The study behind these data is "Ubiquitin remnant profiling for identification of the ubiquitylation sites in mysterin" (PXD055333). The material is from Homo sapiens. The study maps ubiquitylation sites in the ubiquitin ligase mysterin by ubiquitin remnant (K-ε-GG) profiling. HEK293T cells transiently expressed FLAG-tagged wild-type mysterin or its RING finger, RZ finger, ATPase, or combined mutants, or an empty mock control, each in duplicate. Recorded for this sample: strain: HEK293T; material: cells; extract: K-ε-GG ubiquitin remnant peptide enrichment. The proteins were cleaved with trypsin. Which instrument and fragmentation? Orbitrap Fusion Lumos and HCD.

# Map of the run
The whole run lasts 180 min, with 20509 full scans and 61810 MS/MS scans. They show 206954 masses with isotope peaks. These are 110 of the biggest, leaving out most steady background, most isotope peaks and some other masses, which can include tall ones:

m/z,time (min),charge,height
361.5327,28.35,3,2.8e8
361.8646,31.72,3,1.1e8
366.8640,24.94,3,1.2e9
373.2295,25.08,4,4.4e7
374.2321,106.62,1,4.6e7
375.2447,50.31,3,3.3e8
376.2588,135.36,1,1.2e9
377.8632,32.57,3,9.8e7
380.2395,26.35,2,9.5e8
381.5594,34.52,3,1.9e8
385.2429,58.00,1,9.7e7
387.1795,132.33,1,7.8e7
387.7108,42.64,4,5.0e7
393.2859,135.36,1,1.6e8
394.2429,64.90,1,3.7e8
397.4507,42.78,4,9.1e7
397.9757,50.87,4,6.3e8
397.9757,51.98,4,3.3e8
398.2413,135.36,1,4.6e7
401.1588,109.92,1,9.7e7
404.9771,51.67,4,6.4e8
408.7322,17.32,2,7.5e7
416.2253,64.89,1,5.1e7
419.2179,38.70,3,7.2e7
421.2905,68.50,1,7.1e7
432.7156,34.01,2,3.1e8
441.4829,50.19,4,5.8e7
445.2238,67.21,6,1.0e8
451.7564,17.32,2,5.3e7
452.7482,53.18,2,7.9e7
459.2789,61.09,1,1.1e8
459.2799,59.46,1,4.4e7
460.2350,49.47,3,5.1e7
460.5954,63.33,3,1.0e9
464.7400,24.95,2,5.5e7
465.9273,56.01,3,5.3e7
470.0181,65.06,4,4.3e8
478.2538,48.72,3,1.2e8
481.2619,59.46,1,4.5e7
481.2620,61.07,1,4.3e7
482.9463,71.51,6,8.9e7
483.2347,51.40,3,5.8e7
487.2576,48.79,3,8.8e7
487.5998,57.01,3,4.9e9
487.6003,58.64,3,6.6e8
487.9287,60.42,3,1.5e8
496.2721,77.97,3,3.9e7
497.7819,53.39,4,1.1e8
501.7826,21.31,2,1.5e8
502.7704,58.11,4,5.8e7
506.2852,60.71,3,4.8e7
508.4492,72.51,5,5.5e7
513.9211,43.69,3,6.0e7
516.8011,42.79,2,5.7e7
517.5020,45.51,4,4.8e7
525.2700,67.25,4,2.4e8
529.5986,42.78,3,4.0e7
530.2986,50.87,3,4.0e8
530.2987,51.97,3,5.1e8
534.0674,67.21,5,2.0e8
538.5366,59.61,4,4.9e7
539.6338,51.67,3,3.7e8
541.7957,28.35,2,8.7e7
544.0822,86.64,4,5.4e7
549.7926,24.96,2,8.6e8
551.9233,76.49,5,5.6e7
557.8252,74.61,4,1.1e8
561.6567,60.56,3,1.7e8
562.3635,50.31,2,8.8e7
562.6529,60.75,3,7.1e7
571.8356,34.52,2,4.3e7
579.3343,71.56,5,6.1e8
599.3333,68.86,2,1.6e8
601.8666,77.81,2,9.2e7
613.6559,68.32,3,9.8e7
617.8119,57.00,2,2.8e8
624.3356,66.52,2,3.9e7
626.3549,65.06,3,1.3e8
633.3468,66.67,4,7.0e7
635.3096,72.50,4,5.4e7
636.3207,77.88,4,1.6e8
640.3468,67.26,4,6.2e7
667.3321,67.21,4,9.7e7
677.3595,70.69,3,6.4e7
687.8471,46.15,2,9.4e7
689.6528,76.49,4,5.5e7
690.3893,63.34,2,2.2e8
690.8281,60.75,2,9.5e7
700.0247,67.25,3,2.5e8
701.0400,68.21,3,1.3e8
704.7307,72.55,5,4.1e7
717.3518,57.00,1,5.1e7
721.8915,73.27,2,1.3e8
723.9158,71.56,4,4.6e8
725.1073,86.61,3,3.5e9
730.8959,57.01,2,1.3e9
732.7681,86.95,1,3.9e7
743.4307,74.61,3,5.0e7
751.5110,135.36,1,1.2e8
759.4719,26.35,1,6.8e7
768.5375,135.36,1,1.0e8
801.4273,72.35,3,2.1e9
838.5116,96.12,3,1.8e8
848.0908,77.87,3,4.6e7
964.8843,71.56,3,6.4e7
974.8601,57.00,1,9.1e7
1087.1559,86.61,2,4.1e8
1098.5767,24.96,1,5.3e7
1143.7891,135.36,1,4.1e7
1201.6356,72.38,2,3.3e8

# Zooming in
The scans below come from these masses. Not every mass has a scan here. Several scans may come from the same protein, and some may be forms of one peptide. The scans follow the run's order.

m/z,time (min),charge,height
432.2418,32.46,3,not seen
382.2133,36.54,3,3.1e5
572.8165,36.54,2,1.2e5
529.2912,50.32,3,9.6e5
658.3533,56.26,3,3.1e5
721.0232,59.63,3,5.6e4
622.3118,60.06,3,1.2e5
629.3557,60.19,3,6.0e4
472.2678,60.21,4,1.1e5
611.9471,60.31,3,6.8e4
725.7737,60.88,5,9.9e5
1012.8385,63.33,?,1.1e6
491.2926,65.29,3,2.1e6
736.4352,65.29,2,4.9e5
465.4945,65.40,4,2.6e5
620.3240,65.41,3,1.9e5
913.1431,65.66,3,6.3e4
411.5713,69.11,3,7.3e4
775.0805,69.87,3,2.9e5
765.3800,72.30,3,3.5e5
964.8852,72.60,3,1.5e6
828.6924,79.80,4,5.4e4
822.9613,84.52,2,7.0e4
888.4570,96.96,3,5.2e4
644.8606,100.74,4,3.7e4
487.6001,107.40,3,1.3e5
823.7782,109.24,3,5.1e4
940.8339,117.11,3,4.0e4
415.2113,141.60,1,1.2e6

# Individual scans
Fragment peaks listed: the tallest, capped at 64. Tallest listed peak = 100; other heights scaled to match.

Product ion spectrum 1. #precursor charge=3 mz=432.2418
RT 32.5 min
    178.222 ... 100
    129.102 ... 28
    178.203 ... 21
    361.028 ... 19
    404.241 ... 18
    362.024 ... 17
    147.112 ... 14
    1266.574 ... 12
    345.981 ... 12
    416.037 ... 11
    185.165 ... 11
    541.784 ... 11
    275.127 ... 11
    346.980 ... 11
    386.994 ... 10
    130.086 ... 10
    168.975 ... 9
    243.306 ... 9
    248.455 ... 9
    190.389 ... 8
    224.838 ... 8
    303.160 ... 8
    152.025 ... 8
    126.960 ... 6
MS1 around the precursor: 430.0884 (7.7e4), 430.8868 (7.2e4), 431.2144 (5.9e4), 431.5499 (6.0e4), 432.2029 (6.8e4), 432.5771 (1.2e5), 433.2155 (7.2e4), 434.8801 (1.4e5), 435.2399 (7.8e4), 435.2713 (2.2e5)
Match: unassigned

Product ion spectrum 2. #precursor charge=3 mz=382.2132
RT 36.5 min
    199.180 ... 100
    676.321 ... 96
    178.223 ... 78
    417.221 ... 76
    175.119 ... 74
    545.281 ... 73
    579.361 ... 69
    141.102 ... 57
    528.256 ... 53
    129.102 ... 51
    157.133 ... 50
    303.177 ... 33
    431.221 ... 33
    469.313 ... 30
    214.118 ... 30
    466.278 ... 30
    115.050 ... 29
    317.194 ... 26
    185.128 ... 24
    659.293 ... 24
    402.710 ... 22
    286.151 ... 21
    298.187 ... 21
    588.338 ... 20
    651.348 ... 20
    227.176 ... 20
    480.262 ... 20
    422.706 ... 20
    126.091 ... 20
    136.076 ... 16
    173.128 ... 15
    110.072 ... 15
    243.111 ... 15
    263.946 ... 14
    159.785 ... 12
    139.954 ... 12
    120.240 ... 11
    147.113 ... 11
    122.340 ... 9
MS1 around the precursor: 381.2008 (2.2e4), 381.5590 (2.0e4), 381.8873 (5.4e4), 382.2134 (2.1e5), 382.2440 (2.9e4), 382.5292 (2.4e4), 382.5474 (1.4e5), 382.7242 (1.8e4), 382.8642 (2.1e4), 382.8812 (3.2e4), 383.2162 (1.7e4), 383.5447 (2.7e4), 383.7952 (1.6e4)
Match: LLK(+114.04)MQNQR
Confidence: very high
Fragment matches: 175.119: y1, 199.180: a2, 227.176: b2, 243.111: int(QN), 286.151: y2-NH3, 303.177: y2, 417.221: y3, 469.313: b3, 528.256: y4-NH3, 545.281: y4, 659.293: y5-NH3, 676.321: y5

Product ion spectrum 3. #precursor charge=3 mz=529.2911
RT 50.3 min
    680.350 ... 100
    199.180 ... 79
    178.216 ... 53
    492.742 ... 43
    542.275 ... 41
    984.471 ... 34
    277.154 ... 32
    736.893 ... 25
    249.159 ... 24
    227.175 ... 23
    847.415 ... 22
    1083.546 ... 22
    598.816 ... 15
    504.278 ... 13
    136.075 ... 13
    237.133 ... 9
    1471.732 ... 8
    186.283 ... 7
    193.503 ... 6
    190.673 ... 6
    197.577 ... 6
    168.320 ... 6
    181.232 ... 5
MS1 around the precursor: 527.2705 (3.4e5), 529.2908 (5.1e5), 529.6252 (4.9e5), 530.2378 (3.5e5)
Match: IIYIVHDEVKDK(+114.04)
Confidence: low
Alternatives: IIYIVHDEVK(+114.04)DK (low)
These differ only in where the modification sits.
Fragment matches, taking the likeliest candidate: 136.075: Imm-Y, 199.180: a2, 227.175: b2, 237.133: int(VH), 249.159: int(IY-CO), 277.154: int(IY), 492.742: y7^2, 504.278: y3, 542.275: y8^2, 598.816: y9^2, 680.350: y10^2, 736.893: y11^2, 847.415: y6, 984.471: y7, 1083.546: y8

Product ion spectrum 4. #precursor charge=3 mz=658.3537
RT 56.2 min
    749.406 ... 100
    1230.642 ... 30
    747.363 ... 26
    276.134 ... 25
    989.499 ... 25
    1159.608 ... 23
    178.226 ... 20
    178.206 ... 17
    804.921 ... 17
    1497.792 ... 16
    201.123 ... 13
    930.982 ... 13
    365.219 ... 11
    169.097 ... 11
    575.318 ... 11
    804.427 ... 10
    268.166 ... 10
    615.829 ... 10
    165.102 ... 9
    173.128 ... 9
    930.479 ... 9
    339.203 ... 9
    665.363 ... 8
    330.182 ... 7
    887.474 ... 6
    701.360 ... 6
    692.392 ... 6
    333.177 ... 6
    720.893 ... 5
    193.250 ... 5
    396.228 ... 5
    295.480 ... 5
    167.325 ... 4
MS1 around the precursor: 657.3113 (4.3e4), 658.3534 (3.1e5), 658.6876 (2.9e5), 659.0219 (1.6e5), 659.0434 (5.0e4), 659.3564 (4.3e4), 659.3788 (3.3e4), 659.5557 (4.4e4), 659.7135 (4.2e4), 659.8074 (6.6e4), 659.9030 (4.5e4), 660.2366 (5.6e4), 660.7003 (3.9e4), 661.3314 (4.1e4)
Match: ISFQPAVAGIK(+114.04)GDK(+114.04)ADK
Confidence: moderate
Fragment matches: 169.097: int(PA), 173.128: a2, 201.123: b2, 268.166: int(PAV), 276.134: int(FQ), 330.182: b3-H2O, 333.177: y3, 339.203: int(PAVA), 575.318: y4, 615.829: y10^2, 665.363: y11^2, 747.363: y6, 749.406: y13^2, 804.427: y14-H2O^2, 804.921: y14-NH3^2, 930.479: y16^2, 930.982: y16^2 M+1, 989.499: y7, 1159.608: y9, 1230.642: y10, 1497.792: y13

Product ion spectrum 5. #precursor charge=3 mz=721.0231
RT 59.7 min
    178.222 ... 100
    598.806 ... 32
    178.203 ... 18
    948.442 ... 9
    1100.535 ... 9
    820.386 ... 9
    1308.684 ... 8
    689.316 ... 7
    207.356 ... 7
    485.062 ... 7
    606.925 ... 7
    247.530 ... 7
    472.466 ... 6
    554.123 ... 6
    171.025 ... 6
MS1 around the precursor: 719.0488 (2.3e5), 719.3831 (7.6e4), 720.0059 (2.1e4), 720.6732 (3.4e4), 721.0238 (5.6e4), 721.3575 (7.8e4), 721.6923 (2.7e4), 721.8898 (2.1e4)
Match: SDKLPEEMGLLQGSSGDK(+114.04)R
Confidence: low
Fragment matches: 598.806: b11-NH3^2, 820.386: y7, 948.442: y8, 1100.535: b10

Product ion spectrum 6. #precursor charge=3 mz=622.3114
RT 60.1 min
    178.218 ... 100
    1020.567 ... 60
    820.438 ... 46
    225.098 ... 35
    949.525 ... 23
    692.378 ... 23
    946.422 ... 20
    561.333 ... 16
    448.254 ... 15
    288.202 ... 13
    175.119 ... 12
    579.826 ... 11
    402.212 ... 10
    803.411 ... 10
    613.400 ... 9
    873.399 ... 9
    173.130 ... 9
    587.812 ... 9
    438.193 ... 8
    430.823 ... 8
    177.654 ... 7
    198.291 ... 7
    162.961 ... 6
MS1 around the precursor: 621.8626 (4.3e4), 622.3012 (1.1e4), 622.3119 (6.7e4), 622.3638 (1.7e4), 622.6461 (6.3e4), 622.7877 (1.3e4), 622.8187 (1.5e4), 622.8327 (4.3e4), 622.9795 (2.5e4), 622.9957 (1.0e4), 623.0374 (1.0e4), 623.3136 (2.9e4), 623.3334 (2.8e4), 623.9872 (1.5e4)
Match: NK(+114.04)SSSQEAVQMLSSVR
Confidence: high
Fragment matches: 175.119: y1, 402.212: y7-NH3^2, 438.193: b7^2, 448.254: y4, 561.333: y5, 692.378: y6, 803.411: y7-NH3, 820.438: y7, 946.422: b8

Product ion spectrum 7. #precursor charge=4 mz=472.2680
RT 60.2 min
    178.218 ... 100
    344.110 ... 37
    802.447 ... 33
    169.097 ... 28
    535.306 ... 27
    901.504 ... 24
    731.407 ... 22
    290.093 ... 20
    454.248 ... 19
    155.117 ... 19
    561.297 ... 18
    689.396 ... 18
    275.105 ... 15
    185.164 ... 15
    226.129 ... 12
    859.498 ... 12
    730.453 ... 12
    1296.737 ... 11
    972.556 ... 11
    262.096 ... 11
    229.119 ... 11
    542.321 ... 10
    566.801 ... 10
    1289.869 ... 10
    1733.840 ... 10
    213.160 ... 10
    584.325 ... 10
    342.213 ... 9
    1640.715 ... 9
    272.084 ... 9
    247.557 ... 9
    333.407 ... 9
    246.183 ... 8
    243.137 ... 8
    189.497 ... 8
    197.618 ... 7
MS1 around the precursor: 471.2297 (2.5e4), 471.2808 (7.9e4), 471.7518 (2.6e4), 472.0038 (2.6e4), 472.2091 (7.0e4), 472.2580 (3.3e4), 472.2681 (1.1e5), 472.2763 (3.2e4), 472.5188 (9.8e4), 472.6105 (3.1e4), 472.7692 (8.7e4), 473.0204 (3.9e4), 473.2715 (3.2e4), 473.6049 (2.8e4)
Match: VK(+114.04)ISFQPAVAGIK(+114.04)GDK
Confidence: high
Fragment matches: 342.213: b2, 535.306: y10^2, 542.321: b4, 561.297: y4, 689.396: b5, 731.407: y6, 802.447: y7, 901.504: y8, 972.556: y9

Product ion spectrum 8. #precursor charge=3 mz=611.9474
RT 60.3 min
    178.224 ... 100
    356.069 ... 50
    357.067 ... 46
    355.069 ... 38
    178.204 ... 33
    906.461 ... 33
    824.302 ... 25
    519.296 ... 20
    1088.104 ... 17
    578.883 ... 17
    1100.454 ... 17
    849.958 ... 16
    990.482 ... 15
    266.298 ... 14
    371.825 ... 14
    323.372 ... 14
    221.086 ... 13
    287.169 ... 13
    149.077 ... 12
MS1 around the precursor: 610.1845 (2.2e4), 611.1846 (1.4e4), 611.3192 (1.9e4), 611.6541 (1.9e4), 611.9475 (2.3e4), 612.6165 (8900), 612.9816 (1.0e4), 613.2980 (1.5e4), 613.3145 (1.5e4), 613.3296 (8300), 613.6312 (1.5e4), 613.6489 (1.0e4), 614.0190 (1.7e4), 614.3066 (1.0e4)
Match: SQYIK(+114.04)YLC(+57.02)C(+57.02)DDVR
Confidence: low
Fragment matches: 824.302: y6, 1100.454: y8

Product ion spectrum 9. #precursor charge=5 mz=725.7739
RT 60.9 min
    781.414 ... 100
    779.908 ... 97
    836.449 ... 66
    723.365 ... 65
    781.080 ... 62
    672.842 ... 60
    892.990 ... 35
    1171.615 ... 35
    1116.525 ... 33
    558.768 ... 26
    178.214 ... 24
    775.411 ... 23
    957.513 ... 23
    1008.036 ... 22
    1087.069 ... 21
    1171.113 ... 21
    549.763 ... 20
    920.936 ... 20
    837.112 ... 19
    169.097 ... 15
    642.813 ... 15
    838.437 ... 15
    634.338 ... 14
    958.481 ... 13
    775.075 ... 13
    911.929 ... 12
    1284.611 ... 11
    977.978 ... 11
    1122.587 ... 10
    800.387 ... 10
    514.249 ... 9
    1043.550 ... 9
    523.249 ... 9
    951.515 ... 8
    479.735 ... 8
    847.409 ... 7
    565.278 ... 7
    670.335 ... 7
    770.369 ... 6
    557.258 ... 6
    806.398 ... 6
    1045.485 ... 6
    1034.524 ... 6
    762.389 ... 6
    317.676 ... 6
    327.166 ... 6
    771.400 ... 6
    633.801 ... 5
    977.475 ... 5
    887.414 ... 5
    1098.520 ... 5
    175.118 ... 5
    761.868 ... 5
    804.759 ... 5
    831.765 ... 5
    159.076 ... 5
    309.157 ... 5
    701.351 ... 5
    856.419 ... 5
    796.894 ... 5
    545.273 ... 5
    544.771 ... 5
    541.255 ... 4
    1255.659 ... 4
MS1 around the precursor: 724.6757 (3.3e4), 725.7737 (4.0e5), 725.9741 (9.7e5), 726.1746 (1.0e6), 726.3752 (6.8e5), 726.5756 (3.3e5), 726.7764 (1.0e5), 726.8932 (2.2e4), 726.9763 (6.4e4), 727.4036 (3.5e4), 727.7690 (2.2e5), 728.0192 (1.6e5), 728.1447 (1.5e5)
Match: GDK(+114.04)ADKASASAPAPASATEILLTPAREEQPPQHR
Confidence: low
Alternatives: GDKADK(+114.04)ASASAPAPASATEILLTPAREEQPPQHR (low)
These differ only in where the modification sits.
Fragment matches, taking the likeliest candidate: 159.076: int(AS), 169.097: int(AP), 175.118: y1, 309.157: y5-NH3^2, 317.676: y5^2, 327.166: int(ASAP), 479.735: b9^2, 514.249: b10-H2O^2, 523.249: b10^2, 549.763: b11-H2O^2, 557.258: int(PASATE), 558.768: b11^2, 633.801: b13-H2O^2, 634.338: y5, 642.813: b13^2, 672.842: y11^2, 723.365: y12^2, 761.868: b16-NH3^2, 770.369: b16^2, 771.400: y13-NH3^2, 779.908: y13^2, 781.080: y21^3, 781.414: y21^3 M+1, 796.894: b17-H2O^2, 800.387: b7, 804.759: y22^3, 836.449: y14^2, 837.112: y23^3, 847.409: b18-H2O^2, 856.419: b18^2, 887.414: b8, 892.990: y15^2, 911.929: b19-H2O^2, 920.936: b19^2, 957.513: y16^2, 977.475: b20^2, 977.978: b20^2 M+1, 1008.036: y17^2, 1043.550: y18^2, 1045.485: b10, 1087.069: y19^2, 1098.520: b11-H2O, 1116.525: b11, 1122.587: y20^2, 1171.113: y21^2, 1171.615: y21^2 M+1, 1284.611: b13

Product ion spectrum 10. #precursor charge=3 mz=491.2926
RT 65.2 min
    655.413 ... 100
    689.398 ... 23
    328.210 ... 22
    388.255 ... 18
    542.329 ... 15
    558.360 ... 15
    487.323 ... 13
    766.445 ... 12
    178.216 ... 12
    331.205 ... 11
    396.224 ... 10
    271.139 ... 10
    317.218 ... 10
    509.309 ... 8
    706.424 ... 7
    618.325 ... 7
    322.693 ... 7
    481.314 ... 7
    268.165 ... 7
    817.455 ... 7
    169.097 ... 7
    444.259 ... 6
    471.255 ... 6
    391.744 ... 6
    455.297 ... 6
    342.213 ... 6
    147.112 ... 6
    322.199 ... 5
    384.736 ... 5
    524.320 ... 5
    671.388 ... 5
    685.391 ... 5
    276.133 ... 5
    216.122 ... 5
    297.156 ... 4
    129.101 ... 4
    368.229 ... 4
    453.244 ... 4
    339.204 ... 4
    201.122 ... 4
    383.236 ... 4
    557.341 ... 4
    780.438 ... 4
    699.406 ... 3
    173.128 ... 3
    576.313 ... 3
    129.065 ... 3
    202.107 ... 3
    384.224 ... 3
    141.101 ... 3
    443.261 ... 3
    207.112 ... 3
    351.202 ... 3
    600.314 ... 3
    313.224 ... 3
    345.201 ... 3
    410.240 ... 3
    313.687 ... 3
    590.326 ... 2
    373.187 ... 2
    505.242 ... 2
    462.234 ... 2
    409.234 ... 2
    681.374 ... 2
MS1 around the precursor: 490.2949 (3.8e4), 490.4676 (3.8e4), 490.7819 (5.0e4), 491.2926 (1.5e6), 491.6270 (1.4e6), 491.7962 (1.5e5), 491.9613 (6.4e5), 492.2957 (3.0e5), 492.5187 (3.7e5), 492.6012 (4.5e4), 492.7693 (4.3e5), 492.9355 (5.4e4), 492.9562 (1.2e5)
Compared with scan 7, the neutral mass is about 414.19 Da lighter. Shared peaks include scan 7's b2, b4 and b5. Moved by the same mass: that scan's y4 to 147.112 (y1 here), y6 to 317.218 (y3 here), y7 to 388.255 (y4 here), y8 to 487.323 (y5 here), y9 to 558.360 (y6 here).
Match: VK(+114.04)ISFQPAVAGIK
Confidence: very high
Fragment matches: 129.065: int(AG), 129.101: y1-H2O, 141.101: int(PA-CO), 147.112: y1, 169.097: int(PA), 173.128: int(IS-CO), 201.122: int(IS), 268.165: int(PAV), 276.133: int(FQ), 297.156: int(QPA), 317.218: y3, 328.210: y7^2, 339.204: int(PAVA), 342.213: b2, 345.201: b5^2, 373.187: int(FQP), 388.255: y4, 396.224: int(QPAV), 409.234: b6^2, 443.261: int(K(+114.04)IS), 455.297: b3, 487.323: y5, 509.309: int(PAVAGI), 524.320: b4-H2O, 542.329: b4, 558.360: y6, 590.326: int(K(+114.04)ISF), 655.413: y7, 671.388: b5-H2O, 689.398: b5, 766.445: y8-NH3, 817.455: b6

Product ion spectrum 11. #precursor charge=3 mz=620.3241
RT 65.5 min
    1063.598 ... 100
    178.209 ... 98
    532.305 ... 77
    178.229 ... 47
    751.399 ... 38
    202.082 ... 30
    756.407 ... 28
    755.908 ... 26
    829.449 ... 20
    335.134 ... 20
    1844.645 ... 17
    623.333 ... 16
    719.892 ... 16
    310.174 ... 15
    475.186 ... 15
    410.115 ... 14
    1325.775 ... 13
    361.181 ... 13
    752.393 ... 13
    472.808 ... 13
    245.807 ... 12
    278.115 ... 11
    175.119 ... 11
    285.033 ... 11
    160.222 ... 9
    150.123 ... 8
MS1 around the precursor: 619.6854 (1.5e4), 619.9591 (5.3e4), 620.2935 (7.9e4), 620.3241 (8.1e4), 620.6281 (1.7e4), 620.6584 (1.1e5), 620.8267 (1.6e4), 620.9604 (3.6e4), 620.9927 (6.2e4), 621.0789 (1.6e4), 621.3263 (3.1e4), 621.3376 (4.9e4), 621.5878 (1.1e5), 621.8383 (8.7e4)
Match: SNFGYNIPLK(+114.04)HLADR
Confidence: high
Fragment matches: 175.119: y1, 202.082: b2, 278.115: int(YN), 335.134: int(GYN), 361.181: y3, 532.305: y8^2, 755.908: y12^2, 756.407: y12^2 M+1, 829.449: y13^2, 1063.598: y8

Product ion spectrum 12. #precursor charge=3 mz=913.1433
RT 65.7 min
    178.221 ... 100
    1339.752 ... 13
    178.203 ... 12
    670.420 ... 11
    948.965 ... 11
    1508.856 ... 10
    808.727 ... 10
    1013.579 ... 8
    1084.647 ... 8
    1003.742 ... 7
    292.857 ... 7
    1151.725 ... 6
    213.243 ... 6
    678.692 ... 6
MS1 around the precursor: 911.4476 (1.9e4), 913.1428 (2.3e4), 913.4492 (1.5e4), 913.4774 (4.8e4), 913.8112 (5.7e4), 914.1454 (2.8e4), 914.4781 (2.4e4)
Match: GDK(+114.04)ADK(+114.04)ASASAPAPASATEILLTPAR
Confidence: very low
Fragment matches: 670.420: y6, 1013.579: y9, 1084.647: y10, 1339.752: y13

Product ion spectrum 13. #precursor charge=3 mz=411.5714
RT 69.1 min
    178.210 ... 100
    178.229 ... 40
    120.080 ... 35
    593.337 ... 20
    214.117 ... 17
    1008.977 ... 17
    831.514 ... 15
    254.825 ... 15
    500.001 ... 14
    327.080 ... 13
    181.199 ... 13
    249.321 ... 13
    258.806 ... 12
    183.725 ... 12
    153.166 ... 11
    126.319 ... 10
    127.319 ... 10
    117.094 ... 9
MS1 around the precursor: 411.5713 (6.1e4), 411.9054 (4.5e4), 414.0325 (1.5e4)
Match: VNLAELFK(+114.04)GK
Confidence: low
Alternatives: VNLAELFKGK(+114.04) (very low)
These differ only in where the modification sits.
Fragment matches, taking the likeliest candidate: 120.080: Imm-F, 214.117: b2, 593.337: y4

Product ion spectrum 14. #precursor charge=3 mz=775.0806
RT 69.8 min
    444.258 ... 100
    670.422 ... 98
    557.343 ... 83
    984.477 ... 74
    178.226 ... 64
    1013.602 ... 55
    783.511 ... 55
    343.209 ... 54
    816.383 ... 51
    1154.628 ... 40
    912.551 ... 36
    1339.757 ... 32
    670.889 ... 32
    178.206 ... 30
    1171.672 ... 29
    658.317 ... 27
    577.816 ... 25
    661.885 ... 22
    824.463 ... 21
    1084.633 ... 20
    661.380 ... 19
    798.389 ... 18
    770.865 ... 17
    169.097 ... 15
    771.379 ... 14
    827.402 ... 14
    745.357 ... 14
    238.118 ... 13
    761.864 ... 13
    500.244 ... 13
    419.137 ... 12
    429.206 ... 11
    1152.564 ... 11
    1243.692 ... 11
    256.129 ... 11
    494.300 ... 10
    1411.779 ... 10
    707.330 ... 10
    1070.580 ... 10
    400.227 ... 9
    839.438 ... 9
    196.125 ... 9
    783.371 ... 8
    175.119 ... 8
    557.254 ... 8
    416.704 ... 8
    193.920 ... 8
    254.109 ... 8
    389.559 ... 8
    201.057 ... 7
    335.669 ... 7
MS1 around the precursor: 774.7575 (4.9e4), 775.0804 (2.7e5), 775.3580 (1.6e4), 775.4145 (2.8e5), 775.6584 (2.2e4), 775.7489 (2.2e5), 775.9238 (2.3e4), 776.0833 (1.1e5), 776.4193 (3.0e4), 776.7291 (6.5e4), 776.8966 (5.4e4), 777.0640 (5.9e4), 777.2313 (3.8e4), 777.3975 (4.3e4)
Match: ADK(+114.04)ASASAPAPASATEILLTPAR
Confidence: very high
Fragment matches: 169.097: int(AP), 175.119: y1, 238.118: int(SAP-H2O), 256.129: int(SAP), 343.209: y3, 429.206: b3, 444.258: y4, 500.244: b4, 557.254: int(PASATE), 557.343: y5, 577.816: y11-NH3^2, 658.317: b6, 661.380: y13-H2O^2, 661.885: y13-H2O^2 M+1, 670.422: y6, 745.357: b7, 761.864: b16-H2O^2, 770.865: b16^2, 783.511: y7, 798.389: b8-H2O, 816.383: b8, 824.463: y17-H2O^2, 827.402: b17^2, 912.551: y8, 984.477: b10, 1013.602: y9, 1084.633: y10, 1152.564: b12, 1154.628: y11-NH3, 1171.672: y11, 1339.757: y13

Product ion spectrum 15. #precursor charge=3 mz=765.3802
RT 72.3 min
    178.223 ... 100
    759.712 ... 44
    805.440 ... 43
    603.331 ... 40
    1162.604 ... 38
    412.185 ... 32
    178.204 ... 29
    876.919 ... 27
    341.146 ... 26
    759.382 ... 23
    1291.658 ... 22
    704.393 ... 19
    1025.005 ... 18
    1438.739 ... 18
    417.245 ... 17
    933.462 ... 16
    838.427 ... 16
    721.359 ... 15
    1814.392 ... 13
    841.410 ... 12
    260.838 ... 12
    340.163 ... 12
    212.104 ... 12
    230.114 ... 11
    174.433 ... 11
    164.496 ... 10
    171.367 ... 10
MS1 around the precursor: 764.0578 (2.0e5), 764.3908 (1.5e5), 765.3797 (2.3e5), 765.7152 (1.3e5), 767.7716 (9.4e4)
Match: QTQALADQFEDK(+114.04)TTSVLER
Confidence: very high
Fragment matches: 212.104: b2-H2O, 230.114: b2, 340.163: b3-H2O, 341.146: b3-NH3, 412.185: b4-NH3, 417.245: y3, 704.393: y6, 759.382: p-H2O^3, 759.712: p-NH3^3, 805.440: y7, 841.410: y13^2, 876.919: y14^2, 933.462: y15^2, 1162.604: y9, 1291.658: y10

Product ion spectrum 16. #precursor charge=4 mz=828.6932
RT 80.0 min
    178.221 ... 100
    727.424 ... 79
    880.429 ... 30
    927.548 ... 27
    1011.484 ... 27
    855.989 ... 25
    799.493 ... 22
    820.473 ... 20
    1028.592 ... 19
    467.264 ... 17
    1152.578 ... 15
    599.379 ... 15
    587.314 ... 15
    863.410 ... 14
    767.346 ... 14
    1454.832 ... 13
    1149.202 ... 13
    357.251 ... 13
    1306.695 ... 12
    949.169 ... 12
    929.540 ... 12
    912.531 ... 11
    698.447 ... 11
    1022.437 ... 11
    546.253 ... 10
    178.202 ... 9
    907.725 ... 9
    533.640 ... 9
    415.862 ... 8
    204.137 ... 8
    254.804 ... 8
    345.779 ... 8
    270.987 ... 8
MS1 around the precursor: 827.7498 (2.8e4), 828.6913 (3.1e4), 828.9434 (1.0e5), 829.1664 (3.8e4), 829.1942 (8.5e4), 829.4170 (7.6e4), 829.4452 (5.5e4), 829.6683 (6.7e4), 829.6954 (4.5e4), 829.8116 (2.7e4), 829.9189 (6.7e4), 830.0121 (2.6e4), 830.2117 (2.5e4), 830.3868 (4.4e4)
Match: AGAGPLPSSESK(+114.04)YEIASVPVSLQTLKPVTDR
Confidence: high
Fragment matches: 467.264: b6, 546.253: int(SESK(+114.04)), 587.314: y5, 727.424: y13^2, 820.473: y15^2, 855.989: y16^2, 880.429: b17^2, 912.531: y17^2, 929.540: y8, 949.169: y25^3

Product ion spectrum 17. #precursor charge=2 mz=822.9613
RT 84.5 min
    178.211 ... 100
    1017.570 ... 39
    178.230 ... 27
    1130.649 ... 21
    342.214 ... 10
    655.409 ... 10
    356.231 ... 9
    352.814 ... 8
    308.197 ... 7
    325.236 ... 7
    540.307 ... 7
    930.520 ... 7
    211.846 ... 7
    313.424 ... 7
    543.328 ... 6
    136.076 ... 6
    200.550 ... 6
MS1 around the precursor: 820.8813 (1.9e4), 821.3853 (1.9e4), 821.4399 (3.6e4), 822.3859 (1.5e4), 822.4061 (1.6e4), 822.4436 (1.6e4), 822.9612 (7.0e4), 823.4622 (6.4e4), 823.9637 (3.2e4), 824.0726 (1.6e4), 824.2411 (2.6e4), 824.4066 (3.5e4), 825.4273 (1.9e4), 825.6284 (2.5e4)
Match: (+42.01)-MVK(+114.04)ISFQPAVAGIK
Confidence: low
Fragment matches: 655.409: y7, 1017.570: y10, 1130.649: y11

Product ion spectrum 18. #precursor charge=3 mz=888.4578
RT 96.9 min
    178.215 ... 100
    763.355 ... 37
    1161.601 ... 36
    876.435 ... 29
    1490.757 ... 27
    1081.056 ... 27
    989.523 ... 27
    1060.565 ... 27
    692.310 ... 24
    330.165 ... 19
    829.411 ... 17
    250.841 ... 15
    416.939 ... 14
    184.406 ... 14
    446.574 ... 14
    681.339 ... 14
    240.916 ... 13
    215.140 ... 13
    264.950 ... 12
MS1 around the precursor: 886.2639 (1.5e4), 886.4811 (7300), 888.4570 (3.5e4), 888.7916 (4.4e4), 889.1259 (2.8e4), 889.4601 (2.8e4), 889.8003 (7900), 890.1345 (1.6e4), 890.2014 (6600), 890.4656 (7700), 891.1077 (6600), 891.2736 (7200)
Match: LESLDISNTSITDITALLAC(+57.02)K(+114.04)DR
Confidence: high
Fragment matches: 215.140: a2, 330.165: b3, 692.310: y4, 763.355: y5, 876.435: y6, 989.523: y7, 1060.565: y8, 1161.601: y9, 1490.757: y12

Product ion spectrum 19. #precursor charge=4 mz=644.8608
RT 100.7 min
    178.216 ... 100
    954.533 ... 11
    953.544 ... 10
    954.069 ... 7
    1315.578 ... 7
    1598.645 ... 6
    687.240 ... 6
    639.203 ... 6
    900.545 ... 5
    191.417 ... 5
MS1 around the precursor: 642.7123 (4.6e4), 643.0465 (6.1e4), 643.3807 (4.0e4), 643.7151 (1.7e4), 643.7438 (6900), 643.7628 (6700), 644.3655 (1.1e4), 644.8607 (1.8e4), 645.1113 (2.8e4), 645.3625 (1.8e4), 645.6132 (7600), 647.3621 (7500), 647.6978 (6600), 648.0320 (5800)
Match: unassigned

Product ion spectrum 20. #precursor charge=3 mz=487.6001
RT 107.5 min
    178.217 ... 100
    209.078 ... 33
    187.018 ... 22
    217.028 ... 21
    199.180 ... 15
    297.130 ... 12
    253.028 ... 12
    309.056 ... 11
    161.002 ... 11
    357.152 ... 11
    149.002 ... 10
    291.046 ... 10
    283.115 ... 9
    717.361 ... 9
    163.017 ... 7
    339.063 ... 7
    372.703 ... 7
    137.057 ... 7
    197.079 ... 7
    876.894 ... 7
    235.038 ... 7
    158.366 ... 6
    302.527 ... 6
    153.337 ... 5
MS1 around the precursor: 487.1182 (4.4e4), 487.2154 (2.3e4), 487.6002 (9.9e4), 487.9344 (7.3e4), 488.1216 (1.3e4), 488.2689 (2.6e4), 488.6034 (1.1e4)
Match: none found

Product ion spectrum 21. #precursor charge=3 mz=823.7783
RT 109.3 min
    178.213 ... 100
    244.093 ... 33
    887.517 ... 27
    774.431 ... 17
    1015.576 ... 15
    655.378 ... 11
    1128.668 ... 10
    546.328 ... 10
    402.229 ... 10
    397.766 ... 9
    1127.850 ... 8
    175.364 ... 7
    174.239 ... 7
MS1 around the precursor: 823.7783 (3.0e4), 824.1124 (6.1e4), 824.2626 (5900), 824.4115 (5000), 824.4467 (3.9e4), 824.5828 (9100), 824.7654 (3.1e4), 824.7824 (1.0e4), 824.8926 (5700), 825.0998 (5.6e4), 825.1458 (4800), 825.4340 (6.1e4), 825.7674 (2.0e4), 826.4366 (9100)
Match: DQLDIAK(+114.04)DISQLQIDLTGALGK
Confidence: high
Fragment matches: 244.093: b2, 546.328: y6, 774.431: y8, 887.517: y9, 1015.576: y10, 1128.668: y11

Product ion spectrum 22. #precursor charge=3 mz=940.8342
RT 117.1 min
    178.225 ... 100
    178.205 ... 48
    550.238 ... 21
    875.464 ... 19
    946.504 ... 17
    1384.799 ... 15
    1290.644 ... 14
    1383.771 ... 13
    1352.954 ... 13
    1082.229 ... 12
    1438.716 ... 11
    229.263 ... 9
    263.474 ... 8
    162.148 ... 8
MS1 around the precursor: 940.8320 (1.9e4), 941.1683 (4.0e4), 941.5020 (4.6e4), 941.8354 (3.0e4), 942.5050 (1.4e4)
Match: VFTPGQGNNVYIFPGVALAVILC(+57.02)NTR
Confidence: low
Fragment matches: 550.238: y4, 875.464: y7, 946.504: y8, 1290.644: b12, 1383.771: y13

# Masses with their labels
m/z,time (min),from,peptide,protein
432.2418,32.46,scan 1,no label,-
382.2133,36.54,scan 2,LLK(+114.04)MQNQR,FTL
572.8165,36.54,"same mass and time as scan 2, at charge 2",LLK(+114.04)MQNQR,FTL
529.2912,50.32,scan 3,IIYIVHDEVKDK(+114.04) (site uncertain),PSMA3
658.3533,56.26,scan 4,ISFQPAVAGIK(+114.04)GDK(+114.04)ADK (uncertain),"ITM2C, if the peptide is right"
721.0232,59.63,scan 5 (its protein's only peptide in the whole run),SDKLPEEMGLLQGSSGDK(+114.04)R (uncertain),"MCAM, if the peptide is right (rests on one peptide)"
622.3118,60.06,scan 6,NK(+114.04)SSSQEAVQMLSSVR,TTC27
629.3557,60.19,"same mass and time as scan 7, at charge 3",VK(+114.04)ISFQPAVAGIK(+114.04)GDK,ITM2C
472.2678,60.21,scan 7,VK(+114.04)ISFQPAVAGIK(+114.04)GDK,ITM2C
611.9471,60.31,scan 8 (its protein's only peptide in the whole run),SQYIK(+114.04)YLC(+57.02)C(+57.02)DDVR (uncertain),"RAPH1, if the peptide is right (rests on one peptide)"
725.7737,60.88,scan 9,GDK(+114.04)ADKASASAPAPASATEILLTPAREEQPPQHR (site uncertain),ITM2C
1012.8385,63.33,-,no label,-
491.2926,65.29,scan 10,VK(+114.04)ISFQPAVAGIK,ITM2C
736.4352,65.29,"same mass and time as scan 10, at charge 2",VK(+114.04)ISFQPAVAGIK,ITM2C
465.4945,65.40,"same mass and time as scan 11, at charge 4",SNFGYNIPLK(+114.04)HLADR,PSMA3
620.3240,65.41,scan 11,SNFGYNIPLK(+114.04)HLADR,PSMA3
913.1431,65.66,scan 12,GDK(+114.04)ADK(+114.04)ASASAPAPASATEILLTPAR (only a guess),"ITM2C, if the peptide is right"
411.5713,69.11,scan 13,VNLAELFK(+114.04)GK (only a guess),"PRDX5, if the peptide is right"
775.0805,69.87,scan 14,ADK(+114.04)ASASAPAPASATEILLTPAR,ITM2C
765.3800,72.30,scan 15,QTQALADQFEDK(+114.04)TTSVLER,TTC27
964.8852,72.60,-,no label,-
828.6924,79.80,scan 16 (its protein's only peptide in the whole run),AGAGPLPSSESK(+114.04)YEIASVPVSLQTLKPVTDR,WRAP73 (rests on one peptide)
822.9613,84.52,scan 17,(+42.01)-MVK(+114.04)ISFQPAVAGIK (uncertain),"ITM2C, if the peptide is right"
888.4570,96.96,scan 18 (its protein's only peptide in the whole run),LESLDISNTSITDITALLAC(+57.02)K(+114.04)DR,ZYG11B (rests on one peptide)
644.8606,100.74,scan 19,no label,-
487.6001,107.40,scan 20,no label,-
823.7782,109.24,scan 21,DQLDIAK(+114.04)DISQLQIDLTGALGK,TTC27
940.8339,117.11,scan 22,VFTPGQGNNVYIFPGVALAVILC(+57.02)NTR (uncertain),"ME2, if the peptide is right"
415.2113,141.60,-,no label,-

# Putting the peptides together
- Scans 3 and 11: 2 peptides of Proteasome subunit alpha type-3 (PSMA3, P25788). These scans cover residues 101-115 and 197-208 of its 255 residues.
- Scans 6, 15 and 21: 3 peptides of Tetratricopeptide repeat protein 27 (TTC27, Q6P3X3). These scans cover residues 252-273, 409-427 and 777-792 of its 843 residues.
- Scans 7, 9, 10 and 14: 4 peptides of Integral membrane protein 2C (ITM2C, Q9NQX7). These scans cover residues 2-48 of its 267 residues. Scans 4, 12 and 17 may belong here too.